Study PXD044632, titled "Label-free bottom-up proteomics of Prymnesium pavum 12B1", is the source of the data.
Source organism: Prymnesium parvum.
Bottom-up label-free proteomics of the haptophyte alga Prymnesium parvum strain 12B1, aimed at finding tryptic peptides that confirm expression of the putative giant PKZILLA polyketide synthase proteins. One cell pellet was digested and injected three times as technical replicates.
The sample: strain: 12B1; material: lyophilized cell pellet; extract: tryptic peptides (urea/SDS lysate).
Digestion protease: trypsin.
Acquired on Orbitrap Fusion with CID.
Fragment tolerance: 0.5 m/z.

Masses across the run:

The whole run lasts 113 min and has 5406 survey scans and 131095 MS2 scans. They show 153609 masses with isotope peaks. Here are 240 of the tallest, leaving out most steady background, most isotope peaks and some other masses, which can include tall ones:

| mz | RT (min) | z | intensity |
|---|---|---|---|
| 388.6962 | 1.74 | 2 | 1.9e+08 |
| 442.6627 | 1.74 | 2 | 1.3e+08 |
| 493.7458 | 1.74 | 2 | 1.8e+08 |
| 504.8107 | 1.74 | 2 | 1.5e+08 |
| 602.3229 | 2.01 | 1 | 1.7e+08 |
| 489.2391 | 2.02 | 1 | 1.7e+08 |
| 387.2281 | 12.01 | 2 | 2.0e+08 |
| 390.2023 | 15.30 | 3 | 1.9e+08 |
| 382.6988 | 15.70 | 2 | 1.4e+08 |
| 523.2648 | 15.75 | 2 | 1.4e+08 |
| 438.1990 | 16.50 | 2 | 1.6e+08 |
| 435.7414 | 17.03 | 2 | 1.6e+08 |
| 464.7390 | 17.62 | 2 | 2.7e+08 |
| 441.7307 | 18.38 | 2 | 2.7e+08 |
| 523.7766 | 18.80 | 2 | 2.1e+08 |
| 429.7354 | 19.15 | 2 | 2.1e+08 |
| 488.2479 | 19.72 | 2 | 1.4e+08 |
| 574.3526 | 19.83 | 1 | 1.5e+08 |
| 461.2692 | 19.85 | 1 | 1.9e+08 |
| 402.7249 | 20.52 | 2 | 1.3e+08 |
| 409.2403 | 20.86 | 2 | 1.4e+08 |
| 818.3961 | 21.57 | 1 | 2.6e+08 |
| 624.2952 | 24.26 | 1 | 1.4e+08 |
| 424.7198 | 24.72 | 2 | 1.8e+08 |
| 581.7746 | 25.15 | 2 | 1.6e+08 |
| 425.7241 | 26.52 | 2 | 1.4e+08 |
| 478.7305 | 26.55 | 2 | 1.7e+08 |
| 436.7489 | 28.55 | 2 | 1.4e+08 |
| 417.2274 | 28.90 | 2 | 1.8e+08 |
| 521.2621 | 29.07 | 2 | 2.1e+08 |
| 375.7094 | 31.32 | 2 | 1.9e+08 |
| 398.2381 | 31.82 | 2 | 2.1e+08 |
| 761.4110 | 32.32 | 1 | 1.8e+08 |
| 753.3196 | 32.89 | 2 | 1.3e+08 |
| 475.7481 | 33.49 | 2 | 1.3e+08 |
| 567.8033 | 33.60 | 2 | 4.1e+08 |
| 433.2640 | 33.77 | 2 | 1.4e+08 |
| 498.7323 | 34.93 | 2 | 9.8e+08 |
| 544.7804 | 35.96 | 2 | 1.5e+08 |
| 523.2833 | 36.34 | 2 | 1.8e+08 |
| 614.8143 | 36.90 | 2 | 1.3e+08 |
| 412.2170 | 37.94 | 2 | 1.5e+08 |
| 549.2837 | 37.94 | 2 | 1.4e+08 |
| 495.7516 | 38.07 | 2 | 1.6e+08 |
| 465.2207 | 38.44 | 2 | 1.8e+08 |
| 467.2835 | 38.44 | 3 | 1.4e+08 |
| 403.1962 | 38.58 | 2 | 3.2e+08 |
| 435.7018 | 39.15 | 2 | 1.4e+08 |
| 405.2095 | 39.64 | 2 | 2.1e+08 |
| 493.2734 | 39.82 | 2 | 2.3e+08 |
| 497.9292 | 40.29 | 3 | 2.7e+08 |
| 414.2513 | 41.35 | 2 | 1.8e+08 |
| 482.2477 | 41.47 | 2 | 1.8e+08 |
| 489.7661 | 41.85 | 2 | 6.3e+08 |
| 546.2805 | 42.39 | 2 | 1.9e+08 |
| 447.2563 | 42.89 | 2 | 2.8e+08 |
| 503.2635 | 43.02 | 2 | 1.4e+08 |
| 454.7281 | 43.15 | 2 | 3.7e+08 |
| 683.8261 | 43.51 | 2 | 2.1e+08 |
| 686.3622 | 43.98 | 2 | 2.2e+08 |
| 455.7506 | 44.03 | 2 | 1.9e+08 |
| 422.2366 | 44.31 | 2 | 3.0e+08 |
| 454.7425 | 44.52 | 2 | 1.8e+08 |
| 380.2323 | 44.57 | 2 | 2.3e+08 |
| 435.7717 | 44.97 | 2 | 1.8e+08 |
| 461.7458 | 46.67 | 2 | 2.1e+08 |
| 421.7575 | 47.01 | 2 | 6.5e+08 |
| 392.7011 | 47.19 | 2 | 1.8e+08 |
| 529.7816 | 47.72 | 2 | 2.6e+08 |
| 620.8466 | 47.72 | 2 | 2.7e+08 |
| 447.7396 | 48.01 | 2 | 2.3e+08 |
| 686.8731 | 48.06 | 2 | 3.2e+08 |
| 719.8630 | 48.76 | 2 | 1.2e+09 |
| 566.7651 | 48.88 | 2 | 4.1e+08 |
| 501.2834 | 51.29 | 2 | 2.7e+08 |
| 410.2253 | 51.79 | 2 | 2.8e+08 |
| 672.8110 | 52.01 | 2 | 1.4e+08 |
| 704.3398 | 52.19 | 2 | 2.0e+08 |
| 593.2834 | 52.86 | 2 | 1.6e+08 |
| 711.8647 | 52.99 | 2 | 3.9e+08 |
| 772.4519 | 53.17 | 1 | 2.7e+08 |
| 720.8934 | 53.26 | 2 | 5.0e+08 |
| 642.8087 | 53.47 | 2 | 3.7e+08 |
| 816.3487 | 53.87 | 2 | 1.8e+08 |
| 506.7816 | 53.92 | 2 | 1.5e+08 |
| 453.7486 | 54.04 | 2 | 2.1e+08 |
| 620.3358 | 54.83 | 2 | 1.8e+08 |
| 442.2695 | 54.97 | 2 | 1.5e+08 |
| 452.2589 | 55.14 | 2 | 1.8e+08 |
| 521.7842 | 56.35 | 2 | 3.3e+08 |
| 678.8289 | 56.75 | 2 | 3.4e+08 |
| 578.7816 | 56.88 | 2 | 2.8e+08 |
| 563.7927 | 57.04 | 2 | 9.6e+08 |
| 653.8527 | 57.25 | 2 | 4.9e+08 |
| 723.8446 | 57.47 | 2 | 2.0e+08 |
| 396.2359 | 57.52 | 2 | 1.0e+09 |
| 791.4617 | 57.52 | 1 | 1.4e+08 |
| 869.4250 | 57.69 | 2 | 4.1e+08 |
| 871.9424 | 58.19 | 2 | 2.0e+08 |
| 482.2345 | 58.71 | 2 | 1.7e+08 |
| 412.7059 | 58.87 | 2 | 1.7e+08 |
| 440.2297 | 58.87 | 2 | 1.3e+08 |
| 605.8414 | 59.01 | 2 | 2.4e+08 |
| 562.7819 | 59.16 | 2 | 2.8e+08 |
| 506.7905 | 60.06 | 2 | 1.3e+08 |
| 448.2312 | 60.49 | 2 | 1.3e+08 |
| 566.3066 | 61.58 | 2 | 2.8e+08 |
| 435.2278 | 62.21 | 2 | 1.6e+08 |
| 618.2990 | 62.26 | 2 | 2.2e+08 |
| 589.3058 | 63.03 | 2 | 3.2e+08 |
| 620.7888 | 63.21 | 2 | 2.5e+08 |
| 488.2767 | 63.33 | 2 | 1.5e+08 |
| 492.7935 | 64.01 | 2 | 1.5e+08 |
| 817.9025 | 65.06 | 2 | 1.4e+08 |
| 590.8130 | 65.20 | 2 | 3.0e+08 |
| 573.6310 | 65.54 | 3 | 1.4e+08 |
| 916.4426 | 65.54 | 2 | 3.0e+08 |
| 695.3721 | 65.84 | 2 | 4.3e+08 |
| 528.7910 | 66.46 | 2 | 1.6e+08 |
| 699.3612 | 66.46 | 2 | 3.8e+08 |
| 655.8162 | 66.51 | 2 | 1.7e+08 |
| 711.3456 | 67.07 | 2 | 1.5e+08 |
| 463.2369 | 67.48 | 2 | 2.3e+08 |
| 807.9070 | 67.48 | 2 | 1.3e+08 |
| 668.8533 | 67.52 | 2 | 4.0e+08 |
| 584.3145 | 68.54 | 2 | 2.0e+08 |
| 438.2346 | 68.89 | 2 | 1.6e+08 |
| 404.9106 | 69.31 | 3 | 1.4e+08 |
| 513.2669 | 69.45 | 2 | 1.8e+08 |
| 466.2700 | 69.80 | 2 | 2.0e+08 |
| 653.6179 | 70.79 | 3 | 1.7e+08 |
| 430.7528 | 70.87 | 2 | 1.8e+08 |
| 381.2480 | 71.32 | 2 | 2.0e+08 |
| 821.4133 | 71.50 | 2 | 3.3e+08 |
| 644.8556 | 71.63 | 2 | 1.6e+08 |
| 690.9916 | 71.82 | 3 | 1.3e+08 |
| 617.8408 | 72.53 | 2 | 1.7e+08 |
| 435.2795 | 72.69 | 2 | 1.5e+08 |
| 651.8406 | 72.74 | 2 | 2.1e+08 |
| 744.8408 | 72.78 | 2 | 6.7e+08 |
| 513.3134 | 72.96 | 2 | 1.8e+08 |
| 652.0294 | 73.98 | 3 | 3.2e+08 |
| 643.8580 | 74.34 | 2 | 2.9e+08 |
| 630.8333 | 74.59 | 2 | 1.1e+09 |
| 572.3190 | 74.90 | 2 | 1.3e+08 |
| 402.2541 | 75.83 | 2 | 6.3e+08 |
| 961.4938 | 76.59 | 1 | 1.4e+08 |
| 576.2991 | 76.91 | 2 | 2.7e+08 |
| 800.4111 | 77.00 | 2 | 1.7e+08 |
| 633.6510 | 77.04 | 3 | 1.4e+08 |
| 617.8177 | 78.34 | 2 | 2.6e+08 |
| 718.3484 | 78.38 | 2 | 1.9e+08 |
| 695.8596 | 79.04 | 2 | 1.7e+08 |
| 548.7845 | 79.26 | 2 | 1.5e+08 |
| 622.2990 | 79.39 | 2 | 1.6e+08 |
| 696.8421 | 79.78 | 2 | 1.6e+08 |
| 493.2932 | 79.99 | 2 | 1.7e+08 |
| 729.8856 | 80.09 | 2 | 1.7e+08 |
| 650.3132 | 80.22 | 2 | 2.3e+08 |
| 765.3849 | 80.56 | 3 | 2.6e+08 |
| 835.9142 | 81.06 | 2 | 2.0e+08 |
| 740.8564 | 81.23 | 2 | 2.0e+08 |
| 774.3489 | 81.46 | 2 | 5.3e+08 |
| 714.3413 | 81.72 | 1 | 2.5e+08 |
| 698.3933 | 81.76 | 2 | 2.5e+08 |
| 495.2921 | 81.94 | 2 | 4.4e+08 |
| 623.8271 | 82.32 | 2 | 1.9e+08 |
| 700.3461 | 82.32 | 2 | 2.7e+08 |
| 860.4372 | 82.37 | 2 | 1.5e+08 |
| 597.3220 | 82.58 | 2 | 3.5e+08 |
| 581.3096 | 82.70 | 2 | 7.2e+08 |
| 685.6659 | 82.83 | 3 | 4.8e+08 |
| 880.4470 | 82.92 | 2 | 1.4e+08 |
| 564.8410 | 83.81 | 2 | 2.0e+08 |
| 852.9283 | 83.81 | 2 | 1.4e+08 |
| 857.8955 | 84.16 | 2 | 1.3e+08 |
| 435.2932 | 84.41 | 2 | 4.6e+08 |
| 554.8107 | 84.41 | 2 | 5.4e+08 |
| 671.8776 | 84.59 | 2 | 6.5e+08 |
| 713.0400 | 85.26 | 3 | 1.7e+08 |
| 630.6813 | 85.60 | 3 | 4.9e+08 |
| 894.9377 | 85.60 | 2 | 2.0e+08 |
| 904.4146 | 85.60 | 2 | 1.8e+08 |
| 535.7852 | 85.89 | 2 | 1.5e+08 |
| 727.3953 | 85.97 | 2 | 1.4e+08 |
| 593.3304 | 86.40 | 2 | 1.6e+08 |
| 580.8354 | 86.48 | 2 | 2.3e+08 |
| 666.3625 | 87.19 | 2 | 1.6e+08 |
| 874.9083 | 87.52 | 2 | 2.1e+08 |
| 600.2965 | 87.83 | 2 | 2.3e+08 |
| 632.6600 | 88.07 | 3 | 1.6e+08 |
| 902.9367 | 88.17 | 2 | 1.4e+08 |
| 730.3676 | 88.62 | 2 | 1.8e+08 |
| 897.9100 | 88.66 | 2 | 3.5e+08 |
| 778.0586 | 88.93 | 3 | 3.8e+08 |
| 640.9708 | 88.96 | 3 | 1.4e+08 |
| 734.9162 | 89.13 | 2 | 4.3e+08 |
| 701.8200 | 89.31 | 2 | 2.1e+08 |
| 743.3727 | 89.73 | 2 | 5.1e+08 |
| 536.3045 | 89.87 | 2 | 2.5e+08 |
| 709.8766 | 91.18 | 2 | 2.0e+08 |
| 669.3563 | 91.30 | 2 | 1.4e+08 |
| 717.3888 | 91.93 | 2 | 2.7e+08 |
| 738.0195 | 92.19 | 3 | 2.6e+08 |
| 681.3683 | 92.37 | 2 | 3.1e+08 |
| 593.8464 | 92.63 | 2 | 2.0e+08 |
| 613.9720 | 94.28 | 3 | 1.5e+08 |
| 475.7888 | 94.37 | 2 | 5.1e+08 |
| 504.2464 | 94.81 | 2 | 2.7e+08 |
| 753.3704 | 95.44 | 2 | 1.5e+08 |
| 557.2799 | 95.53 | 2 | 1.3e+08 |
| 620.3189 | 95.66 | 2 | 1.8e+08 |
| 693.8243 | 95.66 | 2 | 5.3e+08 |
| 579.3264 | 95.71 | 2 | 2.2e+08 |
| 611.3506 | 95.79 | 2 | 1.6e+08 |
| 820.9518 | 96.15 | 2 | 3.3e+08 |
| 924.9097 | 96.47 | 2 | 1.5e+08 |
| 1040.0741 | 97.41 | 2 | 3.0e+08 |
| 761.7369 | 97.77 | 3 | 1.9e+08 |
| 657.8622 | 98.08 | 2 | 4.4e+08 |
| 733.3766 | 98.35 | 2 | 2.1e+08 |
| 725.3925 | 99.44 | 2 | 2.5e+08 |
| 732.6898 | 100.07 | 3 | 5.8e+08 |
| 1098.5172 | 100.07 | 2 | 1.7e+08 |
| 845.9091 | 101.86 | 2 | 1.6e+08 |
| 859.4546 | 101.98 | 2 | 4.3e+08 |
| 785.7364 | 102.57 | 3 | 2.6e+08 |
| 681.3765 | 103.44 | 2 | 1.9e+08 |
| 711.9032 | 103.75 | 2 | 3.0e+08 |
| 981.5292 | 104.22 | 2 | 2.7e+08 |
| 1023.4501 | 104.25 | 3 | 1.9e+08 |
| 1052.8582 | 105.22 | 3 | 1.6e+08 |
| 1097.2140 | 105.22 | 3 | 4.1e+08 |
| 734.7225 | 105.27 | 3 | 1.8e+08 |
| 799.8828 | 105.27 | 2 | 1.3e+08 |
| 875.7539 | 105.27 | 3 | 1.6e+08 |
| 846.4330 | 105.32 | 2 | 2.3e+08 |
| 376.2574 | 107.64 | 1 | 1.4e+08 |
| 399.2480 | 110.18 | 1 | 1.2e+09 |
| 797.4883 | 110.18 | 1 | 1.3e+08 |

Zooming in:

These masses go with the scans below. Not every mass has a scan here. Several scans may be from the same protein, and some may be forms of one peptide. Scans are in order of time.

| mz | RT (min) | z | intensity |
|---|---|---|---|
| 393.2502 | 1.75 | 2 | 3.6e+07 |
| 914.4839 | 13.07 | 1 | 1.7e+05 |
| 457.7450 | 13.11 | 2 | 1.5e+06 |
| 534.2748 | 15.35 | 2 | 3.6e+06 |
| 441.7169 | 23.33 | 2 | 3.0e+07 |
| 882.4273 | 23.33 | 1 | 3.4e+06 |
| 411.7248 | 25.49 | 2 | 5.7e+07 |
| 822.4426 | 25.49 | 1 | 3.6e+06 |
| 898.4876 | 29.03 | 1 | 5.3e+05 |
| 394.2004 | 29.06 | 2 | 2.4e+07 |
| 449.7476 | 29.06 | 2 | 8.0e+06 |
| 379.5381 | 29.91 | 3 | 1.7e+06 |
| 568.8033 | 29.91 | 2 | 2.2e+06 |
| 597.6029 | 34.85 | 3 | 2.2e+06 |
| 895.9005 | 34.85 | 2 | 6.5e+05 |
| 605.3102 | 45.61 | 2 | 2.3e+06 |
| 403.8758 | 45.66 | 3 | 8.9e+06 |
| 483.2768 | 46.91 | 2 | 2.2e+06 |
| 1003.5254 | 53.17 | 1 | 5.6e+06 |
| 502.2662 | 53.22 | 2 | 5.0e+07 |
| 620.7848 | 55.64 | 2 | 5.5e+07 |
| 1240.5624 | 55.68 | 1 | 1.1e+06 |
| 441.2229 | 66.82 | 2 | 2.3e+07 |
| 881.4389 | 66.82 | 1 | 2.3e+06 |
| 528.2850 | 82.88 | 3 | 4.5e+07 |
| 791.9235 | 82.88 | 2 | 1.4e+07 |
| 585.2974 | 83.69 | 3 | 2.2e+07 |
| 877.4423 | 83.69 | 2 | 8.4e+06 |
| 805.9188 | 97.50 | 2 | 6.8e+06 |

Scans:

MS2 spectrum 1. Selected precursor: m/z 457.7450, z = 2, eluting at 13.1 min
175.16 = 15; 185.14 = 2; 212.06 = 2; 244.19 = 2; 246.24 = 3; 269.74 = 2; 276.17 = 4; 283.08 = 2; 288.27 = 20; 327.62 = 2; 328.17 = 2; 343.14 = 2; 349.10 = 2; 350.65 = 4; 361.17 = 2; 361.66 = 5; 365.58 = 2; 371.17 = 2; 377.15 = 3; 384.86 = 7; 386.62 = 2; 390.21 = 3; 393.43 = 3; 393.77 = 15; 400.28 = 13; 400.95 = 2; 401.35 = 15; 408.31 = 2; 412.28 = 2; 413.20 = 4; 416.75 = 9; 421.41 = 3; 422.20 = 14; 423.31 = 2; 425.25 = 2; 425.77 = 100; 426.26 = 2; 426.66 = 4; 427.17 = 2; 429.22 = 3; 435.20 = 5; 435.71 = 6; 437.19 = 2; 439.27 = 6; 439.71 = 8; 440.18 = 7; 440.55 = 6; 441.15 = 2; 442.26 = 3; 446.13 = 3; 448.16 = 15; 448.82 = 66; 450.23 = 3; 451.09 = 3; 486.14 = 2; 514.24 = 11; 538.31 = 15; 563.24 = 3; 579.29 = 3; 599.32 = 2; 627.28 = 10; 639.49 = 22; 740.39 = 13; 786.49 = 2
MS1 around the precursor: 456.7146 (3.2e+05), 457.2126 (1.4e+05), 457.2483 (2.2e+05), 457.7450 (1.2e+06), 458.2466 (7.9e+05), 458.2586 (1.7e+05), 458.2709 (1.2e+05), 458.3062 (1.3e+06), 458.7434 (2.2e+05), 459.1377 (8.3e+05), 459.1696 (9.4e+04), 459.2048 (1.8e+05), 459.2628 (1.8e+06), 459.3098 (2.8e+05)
Matched peaks: y1+ 175.16, b3+ 276.17, y2+ 288.27, b4+ 377.15, y6++ 393.77, y3+ 401.35, y7++ 422.20, precursor-H2O++ 448.82, b5+ 514.24, y4+ 538.31, a6+ 599.32, b6+ 627.28, y5+ 639.49, b7+ 740.39, y6+ 786.49
Likeliest peptide: AGM(+15.99)THILR
Certainty: near certain, 99%
Other candidates: none

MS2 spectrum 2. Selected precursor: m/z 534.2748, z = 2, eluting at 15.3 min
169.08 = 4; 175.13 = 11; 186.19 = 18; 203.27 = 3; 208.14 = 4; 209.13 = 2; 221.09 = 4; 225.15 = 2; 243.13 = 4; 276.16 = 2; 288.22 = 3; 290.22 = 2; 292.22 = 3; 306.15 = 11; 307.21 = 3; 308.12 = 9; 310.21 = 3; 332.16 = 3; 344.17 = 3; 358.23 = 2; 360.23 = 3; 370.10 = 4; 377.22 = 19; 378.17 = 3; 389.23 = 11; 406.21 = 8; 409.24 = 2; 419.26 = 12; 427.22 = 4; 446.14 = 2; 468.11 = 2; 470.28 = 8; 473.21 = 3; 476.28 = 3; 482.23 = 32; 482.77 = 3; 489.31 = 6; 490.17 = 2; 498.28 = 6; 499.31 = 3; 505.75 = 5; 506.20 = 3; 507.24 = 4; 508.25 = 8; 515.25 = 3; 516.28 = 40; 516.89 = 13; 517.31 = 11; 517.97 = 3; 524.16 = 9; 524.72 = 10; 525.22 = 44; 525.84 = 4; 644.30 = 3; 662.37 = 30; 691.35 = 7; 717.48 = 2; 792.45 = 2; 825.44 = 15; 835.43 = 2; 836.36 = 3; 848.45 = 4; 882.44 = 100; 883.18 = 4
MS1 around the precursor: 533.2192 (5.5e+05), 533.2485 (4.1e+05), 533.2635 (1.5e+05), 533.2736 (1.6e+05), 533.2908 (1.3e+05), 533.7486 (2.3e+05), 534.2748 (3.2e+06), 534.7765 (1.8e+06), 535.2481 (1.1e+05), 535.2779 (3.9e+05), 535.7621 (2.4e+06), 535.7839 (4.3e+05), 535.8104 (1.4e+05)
Matched peaks: b2-NH3+ 169.08, y1+ 175.13, b2+ 186.19, b3-H2O+ 225.15, b3+ 243.13, y2+ 276.16, y3-NH3+ 360.23, y3+ 377.22, b4-NH3+ 389.23, b4+ 406.21, y4+ 476.28, a5+ 507.24, y5-H2O+ 515.25, y5-NH3+ 516.28, precursor-H2O++ 525.22, y6-H2O+ 644.30, y6+ 662.37, b7+ 691.35, b8+ 792.45, y7+ 825.44, y8+ 882.44
Likeliest peptide: GKGYEGVTTR
Certainty: near certain, 99%
Other candidates: none

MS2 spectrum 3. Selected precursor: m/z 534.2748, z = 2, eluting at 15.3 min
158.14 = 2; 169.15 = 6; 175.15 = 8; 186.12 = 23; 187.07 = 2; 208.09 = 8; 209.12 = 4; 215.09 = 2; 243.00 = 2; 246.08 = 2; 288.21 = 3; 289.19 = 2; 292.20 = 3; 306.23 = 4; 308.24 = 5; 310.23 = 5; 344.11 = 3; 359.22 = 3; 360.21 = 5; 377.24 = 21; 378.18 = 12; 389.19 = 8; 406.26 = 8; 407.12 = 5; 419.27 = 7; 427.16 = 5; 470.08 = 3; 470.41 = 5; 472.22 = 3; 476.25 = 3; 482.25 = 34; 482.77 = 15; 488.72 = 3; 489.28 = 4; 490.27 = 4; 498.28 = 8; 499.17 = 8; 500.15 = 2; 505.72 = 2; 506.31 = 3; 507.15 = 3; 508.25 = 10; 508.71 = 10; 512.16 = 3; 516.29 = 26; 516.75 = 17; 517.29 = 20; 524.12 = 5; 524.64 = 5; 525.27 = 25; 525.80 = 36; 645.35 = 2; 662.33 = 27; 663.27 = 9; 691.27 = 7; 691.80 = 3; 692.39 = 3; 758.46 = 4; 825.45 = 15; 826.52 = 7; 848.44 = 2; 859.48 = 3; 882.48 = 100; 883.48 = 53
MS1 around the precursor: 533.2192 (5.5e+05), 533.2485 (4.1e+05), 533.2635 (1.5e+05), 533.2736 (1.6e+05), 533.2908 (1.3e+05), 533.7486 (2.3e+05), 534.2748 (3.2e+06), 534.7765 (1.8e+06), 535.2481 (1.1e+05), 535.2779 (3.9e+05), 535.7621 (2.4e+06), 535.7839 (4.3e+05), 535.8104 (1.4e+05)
The same precursor as scan 2 and at about the same time. Recurring here: that scan's b4+, b7+, y1+, y3+, y4+, y6+, y7+ and y8+.
Matched peaks: b2-NH3+ 169.15, y1+ 175.15, b2+ 186.12, a3+ 215.09, y3-H2O+ 359.22, y3-NH3+ 360.21, y3+ 377.24, b4-NH3+ 389.19, b4+ 406.26, y4+ 476.25, y5-NH3+ 516.29, precursor-H2O++ 525.27, y6-NH3+ 645.35, y6+ 662.33, y6+ isotope 663.27, b7+ 691.27, y7+ 825.45, y7+ isotope 826.52, y8+ 882.48, y8+ isotope 883.48
Likeliest peptide: GKGYEGVTTR
Certainty: near certain, 99%
Other candidates: none

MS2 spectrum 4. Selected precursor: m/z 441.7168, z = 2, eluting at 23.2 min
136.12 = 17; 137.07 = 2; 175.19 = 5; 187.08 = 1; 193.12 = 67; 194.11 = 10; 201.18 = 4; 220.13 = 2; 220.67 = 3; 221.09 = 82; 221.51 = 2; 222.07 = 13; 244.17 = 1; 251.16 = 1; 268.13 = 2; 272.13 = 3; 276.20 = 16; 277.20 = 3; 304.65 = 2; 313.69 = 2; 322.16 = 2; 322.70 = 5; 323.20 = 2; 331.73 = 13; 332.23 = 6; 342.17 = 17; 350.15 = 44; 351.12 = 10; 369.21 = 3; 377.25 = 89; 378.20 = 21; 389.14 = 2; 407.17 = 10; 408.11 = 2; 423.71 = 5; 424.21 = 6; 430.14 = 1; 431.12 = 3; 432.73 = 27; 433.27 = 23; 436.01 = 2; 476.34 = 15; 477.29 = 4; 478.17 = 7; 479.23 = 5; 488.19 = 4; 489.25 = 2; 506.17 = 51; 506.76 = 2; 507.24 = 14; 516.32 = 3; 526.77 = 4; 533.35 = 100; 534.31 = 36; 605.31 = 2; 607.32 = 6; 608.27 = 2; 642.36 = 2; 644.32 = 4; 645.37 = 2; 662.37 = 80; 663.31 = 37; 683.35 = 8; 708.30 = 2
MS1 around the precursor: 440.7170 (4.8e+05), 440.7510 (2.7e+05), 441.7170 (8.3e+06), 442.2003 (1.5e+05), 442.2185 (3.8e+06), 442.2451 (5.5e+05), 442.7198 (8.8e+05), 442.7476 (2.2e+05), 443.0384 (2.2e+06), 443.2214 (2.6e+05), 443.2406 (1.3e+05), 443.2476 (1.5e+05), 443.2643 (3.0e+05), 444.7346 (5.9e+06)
Relative to scan 2, this peptide measures about 185.12 Da lighter. The peaks in common include that scan's y1+, y2+, y3+, y4+ and y6+. Moved by the same mass: that scan's b4+ to 221.09 (b2+ here), b7+ to 506.17 (b5+ here), b8+ to 607.32 (b6+ here).
Matched peaks: Imm-Y 136.12, y1+ 175.19, a2+ 193.12, b2+ 221.09, y2+ 276.20, y6++ 331.73, b3+ 350.15, b3+ isotope 351.12, y3+ 377.25, y3+ isotope 378.20, b4-H2O+ 389.14, b4+ 407.17, b4+ isotope 408.11, precursor-H2O++ 432.73, y4+ 476.34, y4+ isotope 477.29, b5-H2O+ 488.19, b5+ 506.17, y5-NH3+ 516.32, y5+ 533.35, y5+ isotope 534.31, b6+ 607.32, b6+ isotope 608.27, y6-H2O+ 644.32, y6+ 662.37, y6+ isotope 663.31, b7+ 708.30
Likeliest peptide: GYEGVTTR
Certainty: near certain, 99%
Other candidates: none

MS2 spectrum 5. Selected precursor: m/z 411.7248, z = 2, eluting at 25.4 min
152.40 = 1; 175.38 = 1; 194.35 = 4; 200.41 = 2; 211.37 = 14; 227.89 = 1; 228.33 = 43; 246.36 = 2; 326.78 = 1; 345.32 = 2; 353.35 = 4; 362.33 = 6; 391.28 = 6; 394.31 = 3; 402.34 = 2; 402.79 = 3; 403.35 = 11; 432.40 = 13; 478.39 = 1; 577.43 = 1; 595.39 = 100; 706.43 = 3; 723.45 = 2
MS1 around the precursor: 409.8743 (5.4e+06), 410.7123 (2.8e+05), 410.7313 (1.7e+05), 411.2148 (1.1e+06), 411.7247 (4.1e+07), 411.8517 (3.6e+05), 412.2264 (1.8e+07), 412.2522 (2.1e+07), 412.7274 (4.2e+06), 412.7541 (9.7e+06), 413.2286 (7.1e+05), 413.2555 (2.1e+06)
Matched peaks: b2-NH3+ 211.37, b2+ 228.33, y2+ 246.36, y3+ 345.32, y6-H2O++ 353.35, y6++ 362.33, b3+ 391.28, precursor-H2O++ 402.79, y4+ 432.40, b4+ 478.39, y5+ 595.39, y6-NH3+ 706.43, y6+ 723.45
Likeliest peptide: VQYSVAR
Certainty: near certain, 99%
Other candidates: none

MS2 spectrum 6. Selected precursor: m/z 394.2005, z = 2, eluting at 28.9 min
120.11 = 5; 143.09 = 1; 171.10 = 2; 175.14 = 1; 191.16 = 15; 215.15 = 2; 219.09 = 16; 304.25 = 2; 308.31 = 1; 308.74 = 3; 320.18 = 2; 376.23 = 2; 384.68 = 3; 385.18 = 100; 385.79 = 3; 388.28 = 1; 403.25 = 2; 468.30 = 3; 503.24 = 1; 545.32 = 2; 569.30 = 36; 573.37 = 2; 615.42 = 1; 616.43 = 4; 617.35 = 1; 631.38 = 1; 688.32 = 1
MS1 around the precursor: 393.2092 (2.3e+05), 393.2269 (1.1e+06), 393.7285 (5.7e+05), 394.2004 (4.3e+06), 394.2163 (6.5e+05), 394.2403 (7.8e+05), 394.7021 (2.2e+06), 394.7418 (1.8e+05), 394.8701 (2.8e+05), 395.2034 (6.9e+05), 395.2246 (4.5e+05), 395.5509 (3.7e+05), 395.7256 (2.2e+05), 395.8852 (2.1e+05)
Matched peaks: Imm-F 120.11, a2+ 191.16, b2+ 219.09, b3+ 320.18, precursor-H2O++ 385.18, y4+ 468.30, y5+ 569.30
Likeliest peptide: AFTSYAK
Certainty: likely, 65%
Other candidates: something else (long shot, 35%)

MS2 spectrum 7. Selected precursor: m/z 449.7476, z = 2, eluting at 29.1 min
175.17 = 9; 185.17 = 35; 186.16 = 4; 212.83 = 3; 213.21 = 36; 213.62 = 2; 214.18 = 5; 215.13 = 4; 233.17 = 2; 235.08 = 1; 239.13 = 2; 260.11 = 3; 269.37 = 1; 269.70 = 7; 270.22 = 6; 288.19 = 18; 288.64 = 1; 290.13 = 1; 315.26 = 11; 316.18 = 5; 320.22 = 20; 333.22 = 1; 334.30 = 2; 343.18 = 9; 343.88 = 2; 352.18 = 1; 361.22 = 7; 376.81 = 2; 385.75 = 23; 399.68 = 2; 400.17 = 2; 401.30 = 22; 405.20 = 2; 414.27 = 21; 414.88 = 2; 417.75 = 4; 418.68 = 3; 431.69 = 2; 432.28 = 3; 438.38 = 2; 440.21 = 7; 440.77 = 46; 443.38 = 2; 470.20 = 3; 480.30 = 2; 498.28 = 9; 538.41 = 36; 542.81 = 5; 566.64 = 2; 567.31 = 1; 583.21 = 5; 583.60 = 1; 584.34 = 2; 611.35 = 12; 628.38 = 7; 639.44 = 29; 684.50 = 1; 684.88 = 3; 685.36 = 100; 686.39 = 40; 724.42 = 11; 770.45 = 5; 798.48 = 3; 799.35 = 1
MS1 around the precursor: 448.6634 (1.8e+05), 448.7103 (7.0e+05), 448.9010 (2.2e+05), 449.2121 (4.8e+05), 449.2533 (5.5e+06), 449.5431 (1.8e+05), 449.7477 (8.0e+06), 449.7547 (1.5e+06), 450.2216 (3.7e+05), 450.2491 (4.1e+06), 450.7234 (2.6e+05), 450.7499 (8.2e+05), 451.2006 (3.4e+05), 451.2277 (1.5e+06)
Against scan 1, the neutral mass is about 15.99 Da lighter. Shared peaks include that scan's y1+, y2+, y3+, y4+ and y5+. Moved by the same mass: scan 1's b3+ to 260.11, b4+ to 361.22, b5+ to 498.28, b6+ to 611.35, b7+ to 724.42.
Matched peaks: y1+ 175.17, b3+ 260.11, y4++ 269.70, y2+ 288.19, y5++ 320.22, b4-H2O+ 343.18, b4+ 361.22, y6++ 385.75, y3+ 401.30, y7++ 414.27, precursor-H2O++ 440.77, b5-H2O+ 480.30, b5+ 498.28, y4+ 538.41, b6+ 611.35, y5+ 639.44, b7+ 724.42, y6+ 770.45
Likeliest peptide: AGMTHILR
Certainty: near certain, 99%
Other candidates: none

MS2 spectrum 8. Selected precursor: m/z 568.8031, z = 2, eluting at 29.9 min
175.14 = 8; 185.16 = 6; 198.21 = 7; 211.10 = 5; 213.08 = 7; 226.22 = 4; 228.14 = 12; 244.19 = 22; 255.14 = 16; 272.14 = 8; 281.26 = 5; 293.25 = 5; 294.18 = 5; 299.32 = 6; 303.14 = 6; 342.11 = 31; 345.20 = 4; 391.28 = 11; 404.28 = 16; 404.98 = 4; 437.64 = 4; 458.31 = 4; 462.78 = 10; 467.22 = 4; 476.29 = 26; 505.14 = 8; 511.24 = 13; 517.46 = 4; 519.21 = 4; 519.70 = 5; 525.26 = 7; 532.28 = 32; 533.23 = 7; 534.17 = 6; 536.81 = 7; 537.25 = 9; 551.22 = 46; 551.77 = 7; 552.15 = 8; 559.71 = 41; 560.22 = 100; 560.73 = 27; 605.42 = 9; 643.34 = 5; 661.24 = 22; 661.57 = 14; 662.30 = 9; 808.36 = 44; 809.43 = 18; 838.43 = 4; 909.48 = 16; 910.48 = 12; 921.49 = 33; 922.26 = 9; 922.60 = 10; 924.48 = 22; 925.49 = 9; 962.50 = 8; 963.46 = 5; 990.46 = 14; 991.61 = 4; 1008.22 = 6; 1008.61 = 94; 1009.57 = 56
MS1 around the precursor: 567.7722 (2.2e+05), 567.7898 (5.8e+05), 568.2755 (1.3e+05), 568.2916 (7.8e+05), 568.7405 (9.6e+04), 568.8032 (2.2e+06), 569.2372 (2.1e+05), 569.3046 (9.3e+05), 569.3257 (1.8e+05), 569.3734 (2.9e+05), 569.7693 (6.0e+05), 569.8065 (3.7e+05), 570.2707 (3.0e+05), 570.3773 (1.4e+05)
Matched peaks: y1+ 175.14, b2-H2O+ 198.21, y2+ 303.14, y3+ 404.28, b4-H2O+ 458.31, b4+ 476.29, y4+ 532.28, y4+ isotope 533.23, precursor-H2O++ 560.22, b5+ 605.42, y5-H2O+ 643.34, y5+ 661.24, y6+ 808.36, y6+ isotope 809.43, y7+ 921.49, b8+ 962.50, b8+ isotope 963.46, y8-H2O+ 990.46, y8-H2O+ isotope 991.61, y8+ 1008.61, y8+ isotope 1009.57
Likeliest peptide: KSLFEQTQR
Certainty: near certain, 99%
Other candidates: none

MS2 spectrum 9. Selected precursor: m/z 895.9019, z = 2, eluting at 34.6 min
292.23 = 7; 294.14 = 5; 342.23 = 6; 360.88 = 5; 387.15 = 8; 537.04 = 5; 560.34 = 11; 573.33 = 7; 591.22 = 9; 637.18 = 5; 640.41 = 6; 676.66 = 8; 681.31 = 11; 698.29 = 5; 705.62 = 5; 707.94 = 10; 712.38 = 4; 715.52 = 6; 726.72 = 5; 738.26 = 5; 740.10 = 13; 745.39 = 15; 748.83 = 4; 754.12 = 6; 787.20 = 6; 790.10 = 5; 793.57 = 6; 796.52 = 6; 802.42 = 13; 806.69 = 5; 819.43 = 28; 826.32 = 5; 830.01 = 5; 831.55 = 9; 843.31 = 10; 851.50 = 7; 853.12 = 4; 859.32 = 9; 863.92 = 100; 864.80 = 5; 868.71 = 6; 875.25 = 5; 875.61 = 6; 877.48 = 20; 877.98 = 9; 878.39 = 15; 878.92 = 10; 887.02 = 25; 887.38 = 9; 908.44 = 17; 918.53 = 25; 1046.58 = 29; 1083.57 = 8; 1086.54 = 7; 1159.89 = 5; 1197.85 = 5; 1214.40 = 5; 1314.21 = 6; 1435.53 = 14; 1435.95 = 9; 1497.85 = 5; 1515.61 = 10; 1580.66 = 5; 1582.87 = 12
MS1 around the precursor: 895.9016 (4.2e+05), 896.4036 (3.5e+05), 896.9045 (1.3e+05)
Matched peaks: y3-H2O+ 387.15, y5-H2O+ 573.33, y5+ 591.22, y7+ 705.62, b6+ 745.39, y8-NH3+ 802.42, y8+ 819.43, precursor-H2O++ 887.02, y9+ 918.53, y10+ 1046.58, b9+ 1086.54, y13+ 1435.53, b14-H2O+ 1497.85, b14+ 1515.61, y14+ 1582.87
Likeliest peptide: AHM(+15.99)M(+15.99)EIQVNGGSVEEK
Certainty: near certain, 99%
Other candidates: none

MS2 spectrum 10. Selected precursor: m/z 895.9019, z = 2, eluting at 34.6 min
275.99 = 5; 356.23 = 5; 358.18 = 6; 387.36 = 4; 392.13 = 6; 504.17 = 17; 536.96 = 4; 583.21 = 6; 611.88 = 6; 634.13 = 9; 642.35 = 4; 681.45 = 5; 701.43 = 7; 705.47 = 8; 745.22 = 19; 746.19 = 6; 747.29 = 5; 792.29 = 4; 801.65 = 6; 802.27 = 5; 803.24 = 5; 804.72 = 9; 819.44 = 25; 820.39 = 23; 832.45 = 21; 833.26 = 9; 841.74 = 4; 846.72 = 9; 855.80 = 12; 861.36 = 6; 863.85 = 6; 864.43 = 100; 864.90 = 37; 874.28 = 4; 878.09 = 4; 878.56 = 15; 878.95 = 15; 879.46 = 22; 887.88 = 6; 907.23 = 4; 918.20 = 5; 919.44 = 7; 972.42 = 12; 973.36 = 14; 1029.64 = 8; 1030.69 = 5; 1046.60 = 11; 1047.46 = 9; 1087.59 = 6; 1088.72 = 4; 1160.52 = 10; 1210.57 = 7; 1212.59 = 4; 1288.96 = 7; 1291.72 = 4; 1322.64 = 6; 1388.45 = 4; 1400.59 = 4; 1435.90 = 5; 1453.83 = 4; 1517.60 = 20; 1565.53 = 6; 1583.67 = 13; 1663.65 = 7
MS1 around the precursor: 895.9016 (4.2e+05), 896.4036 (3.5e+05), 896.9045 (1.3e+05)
The same precursor as scan 9 and at about the same time. The peaks in common include that scan's b6+, y7+, y8+ and y10+.
Matched peaks: y2+ 275.99, b3+ 356.23, y4+ 504.17, y7+ 705.47, b6+ 745.22, b6+ isotope 746.19, y8-NH3+ 802.27, y8+ 819.44, b8+ 972.42, y10-NH3+ 1029.64, y10-NH3+ isotope 1030.69, y10+ 1046.60, y10+ isotope 1047.46
Likeliest peptide: AHM(+15.99)M(+15.99)EIQVNGGSVEEK
Certainty: near certain, 99%
Other candidates: none

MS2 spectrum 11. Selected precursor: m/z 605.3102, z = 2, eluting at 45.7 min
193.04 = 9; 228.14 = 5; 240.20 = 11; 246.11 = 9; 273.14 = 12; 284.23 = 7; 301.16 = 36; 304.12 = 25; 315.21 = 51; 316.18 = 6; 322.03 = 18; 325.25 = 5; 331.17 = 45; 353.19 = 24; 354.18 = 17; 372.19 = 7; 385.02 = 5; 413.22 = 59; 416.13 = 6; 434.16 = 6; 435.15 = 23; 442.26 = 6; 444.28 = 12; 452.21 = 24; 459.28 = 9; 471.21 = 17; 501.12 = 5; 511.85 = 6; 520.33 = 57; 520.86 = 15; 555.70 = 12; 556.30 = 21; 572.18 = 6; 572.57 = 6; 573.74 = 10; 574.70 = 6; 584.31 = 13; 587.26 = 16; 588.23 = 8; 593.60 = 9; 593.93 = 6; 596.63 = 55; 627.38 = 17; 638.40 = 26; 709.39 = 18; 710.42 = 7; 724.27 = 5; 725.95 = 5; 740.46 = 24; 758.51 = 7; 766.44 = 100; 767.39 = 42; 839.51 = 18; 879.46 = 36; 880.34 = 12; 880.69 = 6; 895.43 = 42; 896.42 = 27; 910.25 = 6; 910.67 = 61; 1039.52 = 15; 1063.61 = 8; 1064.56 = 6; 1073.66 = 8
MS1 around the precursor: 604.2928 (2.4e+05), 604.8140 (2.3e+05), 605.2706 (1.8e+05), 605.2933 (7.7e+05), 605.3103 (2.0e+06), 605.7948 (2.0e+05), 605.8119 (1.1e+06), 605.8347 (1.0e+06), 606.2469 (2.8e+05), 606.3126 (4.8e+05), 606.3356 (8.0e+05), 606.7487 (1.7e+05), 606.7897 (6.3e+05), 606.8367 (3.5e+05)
Matched peaks: y3+ 315.21, b3+ 331.17, y4-H2O+ 434.16, y4-NH3+ 435.15, b4+ 444.28, y4+ 452.21, b5+ 501.12, y9++ 520.33, y10++ 555.70, b6+ 572.18, precursor-H2O++ 596.63, y5+ 638.40, y6+ 709.39, y6+ isotope 710.42, b7-H2O+ 740.46, b7+ 758.51, y7+ 766.44, y7+ isotope 767.39, y8+ 879.46, y8+ isotope 880.34, b8+ 895.43, b8+ isotope 896.42, y9+ 1039.52, b10+ 1063.61, b10+ isotope 1064.56
Likeliest peptide: VAC(+57.02)IGAWHPAK
Certainty: near certain, 99%
Other candidates: none

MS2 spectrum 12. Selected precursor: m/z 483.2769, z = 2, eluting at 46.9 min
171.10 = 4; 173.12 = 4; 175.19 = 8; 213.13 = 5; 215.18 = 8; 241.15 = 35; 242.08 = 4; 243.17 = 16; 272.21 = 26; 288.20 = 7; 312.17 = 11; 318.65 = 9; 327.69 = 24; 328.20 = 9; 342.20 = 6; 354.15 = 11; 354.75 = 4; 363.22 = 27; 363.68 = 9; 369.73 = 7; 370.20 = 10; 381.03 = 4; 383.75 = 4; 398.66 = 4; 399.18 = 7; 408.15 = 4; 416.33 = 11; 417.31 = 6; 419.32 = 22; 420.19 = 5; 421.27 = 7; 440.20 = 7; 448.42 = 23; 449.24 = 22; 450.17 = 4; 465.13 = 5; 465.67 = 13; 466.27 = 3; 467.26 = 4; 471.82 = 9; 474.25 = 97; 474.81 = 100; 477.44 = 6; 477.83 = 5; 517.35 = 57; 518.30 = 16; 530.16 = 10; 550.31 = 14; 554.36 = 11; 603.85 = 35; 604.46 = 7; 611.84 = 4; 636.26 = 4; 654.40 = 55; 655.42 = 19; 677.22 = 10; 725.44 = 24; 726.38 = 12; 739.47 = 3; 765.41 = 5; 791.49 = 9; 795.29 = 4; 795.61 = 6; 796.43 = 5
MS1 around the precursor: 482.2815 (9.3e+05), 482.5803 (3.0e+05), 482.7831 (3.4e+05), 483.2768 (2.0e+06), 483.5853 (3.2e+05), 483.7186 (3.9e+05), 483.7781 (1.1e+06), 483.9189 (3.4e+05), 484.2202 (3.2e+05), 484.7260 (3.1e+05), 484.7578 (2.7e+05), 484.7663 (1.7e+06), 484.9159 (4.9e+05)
Matched peaks: y1+ 175.19, a2+ 213.13, b2+ 241.15, y2+ 288.20, b3+ 312.17, y5++ 327.69, y6++ 363.22, y3-NH3+ 399.18, y3+ 416.33, a4+ 421.27, precursor-H2O++ 474.25, y4+ 517.35, y4+ isotope 518.30, b5+ 550.31, y5+ 654.40, y5+ isotope 655.42, y6+ 725.44, y6+ isotope 726.38, b7+ 791.49
Likeliest peptide: (+27.99)-VIAHTQIR
Certainty: very likely, 90%
Other candidates: none

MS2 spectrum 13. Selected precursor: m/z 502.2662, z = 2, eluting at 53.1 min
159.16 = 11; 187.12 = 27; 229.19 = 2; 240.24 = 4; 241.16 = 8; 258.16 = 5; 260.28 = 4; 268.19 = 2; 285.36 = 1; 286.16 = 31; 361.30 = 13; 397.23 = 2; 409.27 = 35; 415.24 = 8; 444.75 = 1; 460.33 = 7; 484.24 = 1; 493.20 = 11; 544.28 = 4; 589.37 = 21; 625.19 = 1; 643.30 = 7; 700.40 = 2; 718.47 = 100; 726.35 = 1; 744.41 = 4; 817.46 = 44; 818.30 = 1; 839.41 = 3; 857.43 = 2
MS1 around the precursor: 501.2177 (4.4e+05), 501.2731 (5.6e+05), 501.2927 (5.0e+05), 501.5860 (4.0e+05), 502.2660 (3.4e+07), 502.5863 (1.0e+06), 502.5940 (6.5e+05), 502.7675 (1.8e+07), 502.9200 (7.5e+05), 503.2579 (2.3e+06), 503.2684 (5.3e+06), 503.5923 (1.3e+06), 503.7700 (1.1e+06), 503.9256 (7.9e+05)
Matched peaks: a2+ 159.16, b2+ 187.12, a3+ 258.16, y2+ 260.28, b3-H2O+ 268.19, b3+ 286.16, y3+ 361.30, b4-H2O+ 397.23, y7++ 409.27, b4+ 415.24, y4+ 460.33, precursor-H2O++ 493.20, b5+ 544.28, y5+ 589.37, b6+ 643.30, y6-H2O+ 700.40, y6+ 718.47, b7-H2O+ 726.35, b7+ 744.41, y7+ 817.46, y7+ isotope 818.30, b8-H2O+ 839.41, b8+ 857.43
Likeliest peptide: DAVEEVTLK
Certainty: near certain, 99%
Other candidates: none

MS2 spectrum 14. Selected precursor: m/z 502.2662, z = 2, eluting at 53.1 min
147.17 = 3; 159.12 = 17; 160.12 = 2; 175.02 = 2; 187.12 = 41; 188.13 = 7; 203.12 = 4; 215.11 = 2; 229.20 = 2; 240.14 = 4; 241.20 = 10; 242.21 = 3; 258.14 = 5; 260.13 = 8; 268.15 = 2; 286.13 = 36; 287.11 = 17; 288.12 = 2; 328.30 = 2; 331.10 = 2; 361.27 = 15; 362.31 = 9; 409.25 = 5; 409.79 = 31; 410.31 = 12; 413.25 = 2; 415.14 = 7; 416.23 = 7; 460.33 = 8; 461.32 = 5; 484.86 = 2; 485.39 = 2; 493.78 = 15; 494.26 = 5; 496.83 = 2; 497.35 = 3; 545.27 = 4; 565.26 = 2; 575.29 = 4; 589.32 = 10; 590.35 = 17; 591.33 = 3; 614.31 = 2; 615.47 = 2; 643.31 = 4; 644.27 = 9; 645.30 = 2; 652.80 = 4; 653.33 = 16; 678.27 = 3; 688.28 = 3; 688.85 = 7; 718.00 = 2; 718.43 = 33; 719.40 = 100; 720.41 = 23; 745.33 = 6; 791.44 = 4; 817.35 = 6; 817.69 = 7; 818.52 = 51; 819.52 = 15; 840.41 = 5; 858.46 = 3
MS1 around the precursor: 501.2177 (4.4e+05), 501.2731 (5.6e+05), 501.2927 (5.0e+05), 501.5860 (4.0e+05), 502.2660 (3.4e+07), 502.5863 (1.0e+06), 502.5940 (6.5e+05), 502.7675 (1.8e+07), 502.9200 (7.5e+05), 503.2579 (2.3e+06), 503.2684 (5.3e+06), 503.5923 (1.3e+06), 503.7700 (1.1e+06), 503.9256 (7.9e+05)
Same precursor as scan 13 and at about the same time. Shared peaks include that scan's b4+, b6+, y2+, y3+, y4+, y5+, y6+ and y7++.
Matched peaks: y1+ 147.17, a2+ 159.12, b2+ 187.12, a3+ 258.14, y2+ 260.13, b3-H2O+ 268.15, b3+ 286.13, y3+ 361.27, y7++ 409.25, b4+ 415.14, y4+ 460.33, y5+ 589.32, b6+ 643.31, y6+ 718.43
Likeliest peptide: DAVEEVTLK
Certainty: near certain, 99%
Other candidates: none

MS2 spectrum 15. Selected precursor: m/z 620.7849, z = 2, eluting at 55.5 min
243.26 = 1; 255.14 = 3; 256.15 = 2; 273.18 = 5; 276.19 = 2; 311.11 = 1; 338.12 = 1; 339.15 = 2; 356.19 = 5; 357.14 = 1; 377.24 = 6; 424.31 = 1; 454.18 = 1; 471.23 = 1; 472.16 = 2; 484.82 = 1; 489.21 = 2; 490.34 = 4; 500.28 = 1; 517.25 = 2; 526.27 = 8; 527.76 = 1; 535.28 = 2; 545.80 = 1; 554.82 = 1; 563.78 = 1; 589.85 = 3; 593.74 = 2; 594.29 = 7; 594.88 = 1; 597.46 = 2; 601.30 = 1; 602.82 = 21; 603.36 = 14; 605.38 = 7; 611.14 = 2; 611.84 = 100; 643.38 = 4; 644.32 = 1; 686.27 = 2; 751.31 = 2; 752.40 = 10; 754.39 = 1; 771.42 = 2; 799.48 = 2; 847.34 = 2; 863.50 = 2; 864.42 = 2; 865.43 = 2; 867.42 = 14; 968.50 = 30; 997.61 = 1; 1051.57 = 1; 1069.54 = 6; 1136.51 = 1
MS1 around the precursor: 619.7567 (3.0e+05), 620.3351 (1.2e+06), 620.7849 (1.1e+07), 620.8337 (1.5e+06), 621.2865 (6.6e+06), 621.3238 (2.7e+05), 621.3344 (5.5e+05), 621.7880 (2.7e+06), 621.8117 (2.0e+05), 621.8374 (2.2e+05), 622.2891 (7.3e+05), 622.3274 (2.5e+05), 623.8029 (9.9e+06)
Matched peaks: b3-H2O+ 255.14, b3+ 273.18, b4-H2O+ 356.19, y3+ 377.24, b5-NH3+ 472.16, b5+ 489.21, y4+ 490.34, y9-H2O++ 526.27, y5+ 605.38, precursor-H2O++ 611.84, y6+ 752.40, b8+ 864.42, b8+ isotope 865.43, y7+ 867.42, y8+ 968.50, y9+ 1069.54
Likeliest peptide: NGTTDFDLTEK
Certainty: near certain, 99%
Other candidates: none

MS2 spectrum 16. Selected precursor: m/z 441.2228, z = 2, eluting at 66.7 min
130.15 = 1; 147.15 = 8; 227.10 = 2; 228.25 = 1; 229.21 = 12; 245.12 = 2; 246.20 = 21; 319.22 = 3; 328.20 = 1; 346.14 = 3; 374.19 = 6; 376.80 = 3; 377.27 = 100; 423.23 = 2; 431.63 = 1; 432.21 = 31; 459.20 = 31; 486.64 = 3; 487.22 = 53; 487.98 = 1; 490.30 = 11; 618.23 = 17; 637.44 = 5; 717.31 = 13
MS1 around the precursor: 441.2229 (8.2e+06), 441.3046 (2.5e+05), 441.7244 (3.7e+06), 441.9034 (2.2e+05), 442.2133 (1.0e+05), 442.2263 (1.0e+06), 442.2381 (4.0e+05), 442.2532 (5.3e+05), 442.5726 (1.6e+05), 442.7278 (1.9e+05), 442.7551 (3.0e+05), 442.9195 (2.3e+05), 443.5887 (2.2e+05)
Matched peaks: y1+ 147.15, b2-H2O+ 227.10, y2-NH3+ 229.21, b2+ 245.12, y2+ 246.20, y5++ 319.22, b3-H2O+ 374.19, y6++ 376.80, y3+ 377.27, precursor-H2O++ 432.21, b4-H2O+ 487.22, y4+ 490.30, b5-H2O+ 618.23, y5+ 637.44, b6-H2O+ 717.31
Likeliest peptide: EDFIMVK
Certainty: near certain, 99%
Other candidates: none

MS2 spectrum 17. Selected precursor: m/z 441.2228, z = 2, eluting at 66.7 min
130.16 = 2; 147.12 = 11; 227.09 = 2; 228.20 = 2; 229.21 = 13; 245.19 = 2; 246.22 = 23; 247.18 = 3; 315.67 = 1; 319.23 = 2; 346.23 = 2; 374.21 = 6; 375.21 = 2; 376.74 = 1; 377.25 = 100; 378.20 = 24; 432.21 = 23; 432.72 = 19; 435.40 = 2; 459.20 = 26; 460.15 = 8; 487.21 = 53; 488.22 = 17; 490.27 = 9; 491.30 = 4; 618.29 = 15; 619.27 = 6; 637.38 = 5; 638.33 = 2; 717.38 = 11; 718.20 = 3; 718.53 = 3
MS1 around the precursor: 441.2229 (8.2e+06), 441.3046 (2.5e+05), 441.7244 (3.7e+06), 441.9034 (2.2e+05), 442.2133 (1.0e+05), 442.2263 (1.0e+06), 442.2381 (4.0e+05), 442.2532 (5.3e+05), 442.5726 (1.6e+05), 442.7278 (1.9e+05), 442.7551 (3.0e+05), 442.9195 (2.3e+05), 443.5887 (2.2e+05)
Same precursor as scan 16 and at about the same time. Shared peaks include that scan's y1+, y2+, y3+, y4+, y5+ and y5++.
Matched peaks: y1-NH3+ 130.16, y1+ 147.12, b2-H2O+ 227.09, y2-NH3+ 229.21, y2+ 246.22, y5++ 319.23, b3-H2O+ 374.21, b3-H2O+ isotope 375.21, y3+ 377.25, y3+ isotope 378.20, precursor-H2O++ 432.21, b4-H2O+ 487.21, b4-H2O+ isotope 488.22, y4+ 490.27, y4+ isotope 491.30, b5-H2O+ 618.29, b5-H2O+ isotope 619.27, y5+ 637.38, y5+ isotope 638.33, b6-H2O+ 717.38, b6-H2O+ isotope 718.20
Likeliest peptide: EDFIMVK
Certainty: near certain, 99%
Other candidates: none

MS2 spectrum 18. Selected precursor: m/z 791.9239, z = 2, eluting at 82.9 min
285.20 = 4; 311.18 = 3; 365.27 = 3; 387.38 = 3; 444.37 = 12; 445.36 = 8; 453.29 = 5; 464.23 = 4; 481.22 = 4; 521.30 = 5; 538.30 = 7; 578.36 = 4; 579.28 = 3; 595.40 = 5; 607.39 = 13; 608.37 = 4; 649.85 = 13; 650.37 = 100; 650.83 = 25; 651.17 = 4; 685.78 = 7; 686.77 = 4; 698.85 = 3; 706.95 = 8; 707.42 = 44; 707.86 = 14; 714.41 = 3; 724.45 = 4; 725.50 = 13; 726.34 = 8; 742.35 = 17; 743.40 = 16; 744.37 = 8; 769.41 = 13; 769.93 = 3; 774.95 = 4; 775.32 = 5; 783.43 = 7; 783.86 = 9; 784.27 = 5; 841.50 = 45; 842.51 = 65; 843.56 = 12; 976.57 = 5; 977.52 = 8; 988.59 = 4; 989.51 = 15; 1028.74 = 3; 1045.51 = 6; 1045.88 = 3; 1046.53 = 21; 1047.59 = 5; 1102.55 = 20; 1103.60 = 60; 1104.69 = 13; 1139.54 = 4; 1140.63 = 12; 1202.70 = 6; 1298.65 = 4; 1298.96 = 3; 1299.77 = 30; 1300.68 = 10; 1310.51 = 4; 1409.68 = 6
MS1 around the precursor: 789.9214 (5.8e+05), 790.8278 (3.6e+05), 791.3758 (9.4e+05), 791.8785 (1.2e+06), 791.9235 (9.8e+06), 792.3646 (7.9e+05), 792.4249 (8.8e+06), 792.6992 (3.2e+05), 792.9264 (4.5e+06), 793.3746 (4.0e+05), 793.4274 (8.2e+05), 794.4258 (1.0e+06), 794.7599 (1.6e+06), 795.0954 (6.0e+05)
Matched peaks: b3+ 285.20, b4-NH3+ 365.27, y3+ 387.38, y4+ 444.37, a5+ 453.29, b5-NH3+ 464.23, b5+ 481.22, b6-NH3+ 521.30, b6+ 538.30, b7-NH3+ 578.36, b7+ 595.40, y5+ 607.39, y5+ isotope 608.37, y12++ 649.85, y13++ 706.95, a8+ 714.41, b8-H2O+ 724.45, b8-NH3+ 725.50, b8+ 742.35, precursor-NH3++ 783.86, y7+ 841.50, b10+ 976.57, y8+ 988.59, y9+ 1045.51, y10+ 1102.55, b11+ 1139.54, y12+ 1298.65
Likeliest peptide: GINPVGGFPHYGLVR
Certainty: near certain, 99%
Other candidates: none

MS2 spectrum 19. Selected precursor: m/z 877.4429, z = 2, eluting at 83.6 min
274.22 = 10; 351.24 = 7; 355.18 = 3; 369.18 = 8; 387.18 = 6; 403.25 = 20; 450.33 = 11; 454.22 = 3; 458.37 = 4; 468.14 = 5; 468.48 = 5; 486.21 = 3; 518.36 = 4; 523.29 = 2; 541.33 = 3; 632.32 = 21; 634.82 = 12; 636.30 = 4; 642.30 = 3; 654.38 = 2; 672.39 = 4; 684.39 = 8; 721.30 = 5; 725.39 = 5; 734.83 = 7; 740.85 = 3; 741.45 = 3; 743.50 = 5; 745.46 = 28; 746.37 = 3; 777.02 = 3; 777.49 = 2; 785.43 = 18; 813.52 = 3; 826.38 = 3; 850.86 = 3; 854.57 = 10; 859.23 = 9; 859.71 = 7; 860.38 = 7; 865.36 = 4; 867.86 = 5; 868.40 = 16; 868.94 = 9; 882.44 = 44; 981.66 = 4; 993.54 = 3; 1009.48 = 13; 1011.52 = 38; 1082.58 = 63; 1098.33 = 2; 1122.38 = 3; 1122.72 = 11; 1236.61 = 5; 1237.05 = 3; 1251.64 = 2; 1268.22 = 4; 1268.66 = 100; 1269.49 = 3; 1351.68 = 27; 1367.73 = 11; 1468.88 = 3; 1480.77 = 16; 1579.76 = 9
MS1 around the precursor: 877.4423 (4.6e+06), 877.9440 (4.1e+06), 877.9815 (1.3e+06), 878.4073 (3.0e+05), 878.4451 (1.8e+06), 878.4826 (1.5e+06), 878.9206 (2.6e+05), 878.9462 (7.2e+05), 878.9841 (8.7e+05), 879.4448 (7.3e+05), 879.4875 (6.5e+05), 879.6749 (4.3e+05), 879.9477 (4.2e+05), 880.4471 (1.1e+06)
Matched peaks: y2+ 274.22, b4-H2O+ 369.18, b4+ 387.18, y3+ 403.25, a5+ 458.37, b5+ 486.21, y4+ 518.36, y5+ 632.32, y10++ 634.82, b6-H2O+ 654.38, b6+ 672.39, y11++ 684.39, b7-H2O+ 725.39, y12++ 734.83, b7+ 743.50, y6+ 745.46, y6+ isotope 746.37, y13++ 785.43, b8-H2O+ 854.57, y7-NH3+ 865.36, precursor-H2O++ 868.40, y7+ 882.44, y8-H2O+ 993.54, b9+ 1009.48, y8+ 1011.52, y9+ 1082.58, b10+ 1122.72, b11+ 1236.61, y10-NH3+ 1251.64, y10+ 1268.66, y10+ isotope 1269.49, b12+ 1351.68, y11+ 1367.73, y12+ 1468.88, b13+ 1480.77, b14+ 1579.76
Likeliest peptide: ALTTVWAEHLNDEVR
Certainty: near certain, 99%
Other candidates: none

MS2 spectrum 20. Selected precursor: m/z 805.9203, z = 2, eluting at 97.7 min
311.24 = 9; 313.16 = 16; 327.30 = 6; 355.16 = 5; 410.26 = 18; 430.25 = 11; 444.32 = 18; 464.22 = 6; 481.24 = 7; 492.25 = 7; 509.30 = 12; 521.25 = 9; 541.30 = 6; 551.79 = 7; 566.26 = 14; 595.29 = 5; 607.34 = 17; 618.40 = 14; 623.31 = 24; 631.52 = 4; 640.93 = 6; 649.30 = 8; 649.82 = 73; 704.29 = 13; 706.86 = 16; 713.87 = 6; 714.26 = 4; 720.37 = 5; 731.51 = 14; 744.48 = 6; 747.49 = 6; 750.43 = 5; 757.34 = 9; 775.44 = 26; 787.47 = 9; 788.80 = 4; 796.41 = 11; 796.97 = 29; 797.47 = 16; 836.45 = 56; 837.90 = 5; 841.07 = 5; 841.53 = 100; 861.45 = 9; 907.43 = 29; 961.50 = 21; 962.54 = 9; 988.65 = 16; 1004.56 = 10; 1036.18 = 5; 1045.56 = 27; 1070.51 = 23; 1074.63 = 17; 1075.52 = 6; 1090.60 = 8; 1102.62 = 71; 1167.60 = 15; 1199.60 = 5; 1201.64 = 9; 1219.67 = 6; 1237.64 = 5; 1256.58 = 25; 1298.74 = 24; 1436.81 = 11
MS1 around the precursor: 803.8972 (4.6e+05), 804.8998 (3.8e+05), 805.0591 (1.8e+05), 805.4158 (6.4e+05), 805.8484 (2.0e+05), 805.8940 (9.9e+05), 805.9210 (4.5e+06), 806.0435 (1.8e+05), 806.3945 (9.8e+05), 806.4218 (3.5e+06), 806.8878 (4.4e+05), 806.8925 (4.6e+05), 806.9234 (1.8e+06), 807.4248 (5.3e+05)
Compared with scan 18, the neutral mass is about 27.99 Da heavier. The peaks in common include scan 18's y5+, y7+, y8+, y9+, y10+, y12+, y12++ and y13++. Moved by the same mass: that scan's b3+ to 313.16, b5+ to 509.30, b6+ to 566.26, b7+ to 623.31, b10+ to 1004.56.
Matched peaks: b3+ 313.16, b4+ 410.26, y4+ 444.32, a5+ 481.24, b5-NH3+ 492.25, b5+ 509.30, y10++ 551.79, b6+ 566.26, a7+ 595.29, y5+ 607.34, b7+ 623.31, y12++ 649.82, y13++ 706.86, y6+ 744.48, precursor-H2O++ 796.97, y7+ 841.53, y8+ 988.65, b10+ 1004.56, y9+ 1045.56, y10+ 1102.62, b11+ 1167.60, y11+ 1201.64, y12+ 1298.74, b14+ 1436.81
Likeliest peptide: (+27.99)-GINPVGGFPHYGLVR
Certainty: very likely, 90%
Other candidates: none

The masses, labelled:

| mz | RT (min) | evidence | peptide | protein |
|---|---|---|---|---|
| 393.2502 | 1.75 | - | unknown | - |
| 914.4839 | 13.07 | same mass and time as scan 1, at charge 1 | AGM(+15.99)THILR | 60S ribosomal protein L3 (A0AB34JLI9) |
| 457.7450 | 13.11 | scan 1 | AGM(+15.99)THILR | 60S ribosomal protein L3 (A0AB34JLI9) |
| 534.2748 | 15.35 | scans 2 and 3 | GKGYEGVTTR | 60S ribosomal protein L3 (A0AB34JLI9) |
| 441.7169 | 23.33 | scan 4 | GYEGVTTR | 60S ribosomal protein L3 (A0AB34JLI9) |
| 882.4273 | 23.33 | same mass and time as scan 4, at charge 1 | GYEGVTTR | 60S ribosomal protein L3 (A0AB34JLI9) |
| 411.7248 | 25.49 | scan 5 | VQYSVAR | 60S ribosomal protein L3 (A0AB34JLI9) |
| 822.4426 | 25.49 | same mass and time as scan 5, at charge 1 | VQYSVAR | 60S ribosomal protein L3 (A0AB34JLI9) |
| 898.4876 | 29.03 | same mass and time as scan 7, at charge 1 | AGMTHILR | 60S ribosomal protein L3 (A0AB34JLI9) |
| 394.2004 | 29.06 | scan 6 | AFTSYAK (uncertain) | 60S ribosomal protein L3 (A0AB34JLI9), if the peptide is right |
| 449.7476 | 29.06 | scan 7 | AGMTHILR | 60S ribosomal protein L3 (A0AB34JLI9) |
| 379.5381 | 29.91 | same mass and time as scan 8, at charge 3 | KSLFEQTQR | 60S ribosomal protein L3 (A0AB34JLI9) |
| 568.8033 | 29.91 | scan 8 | KSLFEQTQR | 60S ribosomal protein L3 (A0AB34JLI9) |
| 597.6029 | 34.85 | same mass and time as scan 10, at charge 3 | AHM(+15.99)M(+15.99)EIQVNGGSVEEK | 60S ribosomal protein L3 (A0AB34JLI9) |
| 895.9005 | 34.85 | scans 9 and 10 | AHM(+15.99)M(+15.99)EIQVNGGSVEEK | 60S ribosomal protein L3 (A0AB34JLI9) |
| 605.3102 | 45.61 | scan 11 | VAC(+57.02)IGAWHPAK | 60S ribosomal protein L3 (A0AB34JLI9) |
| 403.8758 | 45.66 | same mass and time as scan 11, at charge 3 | VAC(+57.02)IGAWHPAK | 60S ribosomal protein L3 (A0AB34JLI9) |
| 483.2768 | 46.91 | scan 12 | (+27.99)-VIAHTQIR | 60S ribosomal protein L3 (A0AB34JLI9) |
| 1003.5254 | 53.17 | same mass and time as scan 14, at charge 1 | DAVEEVTLK | 60S ribosomal protein L3 (A0AB34JLI9) |
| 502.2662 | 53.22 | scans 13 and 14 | DAVEEVTLK | 60S ribosomal protein L3 (A0AB34JLI9) |
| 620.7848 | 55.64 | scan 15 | NGTTDFDLTEK | 60S ribosomal protein L3 (A0AB34JLI9) |
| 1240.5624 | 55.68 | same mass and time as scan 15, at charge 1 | NGTTDFDLTEK | 60S ribosomal protein L3 (A0AB34JLI9) |
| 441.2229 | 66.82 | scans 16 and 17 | EDFIMVK | 60S ribosomal protein L3 (A0AB34JLI9) |
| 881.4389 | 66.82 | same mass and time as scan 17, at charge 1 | EDFIMVK | 60S ribosomal protein L3 (A0AB34JLI9) |
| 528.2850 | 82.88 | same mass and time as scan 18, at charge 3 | GINPVGGFPHYGLVR | 60S ribosomal protein L3 (A0AB34JLI9) |
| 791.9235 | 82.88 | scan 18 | GINPVGGFPHYGLVR | 60S ribosomal protein L3 (A0AB34JLI9) |
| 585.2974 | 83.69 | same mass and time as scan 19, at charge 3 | ALTTVWAEHLNDEVR | 60S ribosomal protein L3 (A0AB34JLI9) |
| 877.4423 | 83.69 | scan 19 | ALTTVWAEHLNDEVR | 60S ribosomal protein L3 (A0AB34JLI9) |
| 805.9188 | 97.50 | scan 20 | (+27.99)-GINPVGGFPHYGLVR | 60S ribosomal protein L3 (A0AB34JLI9) |

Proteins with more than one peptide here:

- Scans 1, 2, 3, 4, 5, 7, 8, 9, 10, 11, 12, 13, 14, 15, 16, 17, 18, 19 and 20: 13 peptides of 60S ribosomal protein L3 (AB1Y20_021174, A0AB34JLI9). These scans cover residues 51-58, 101-115, 160-167, 176-191, 223-232, 249-266, 293-325 and 340-357 of its 389 residues. Scan 6 may belong here too.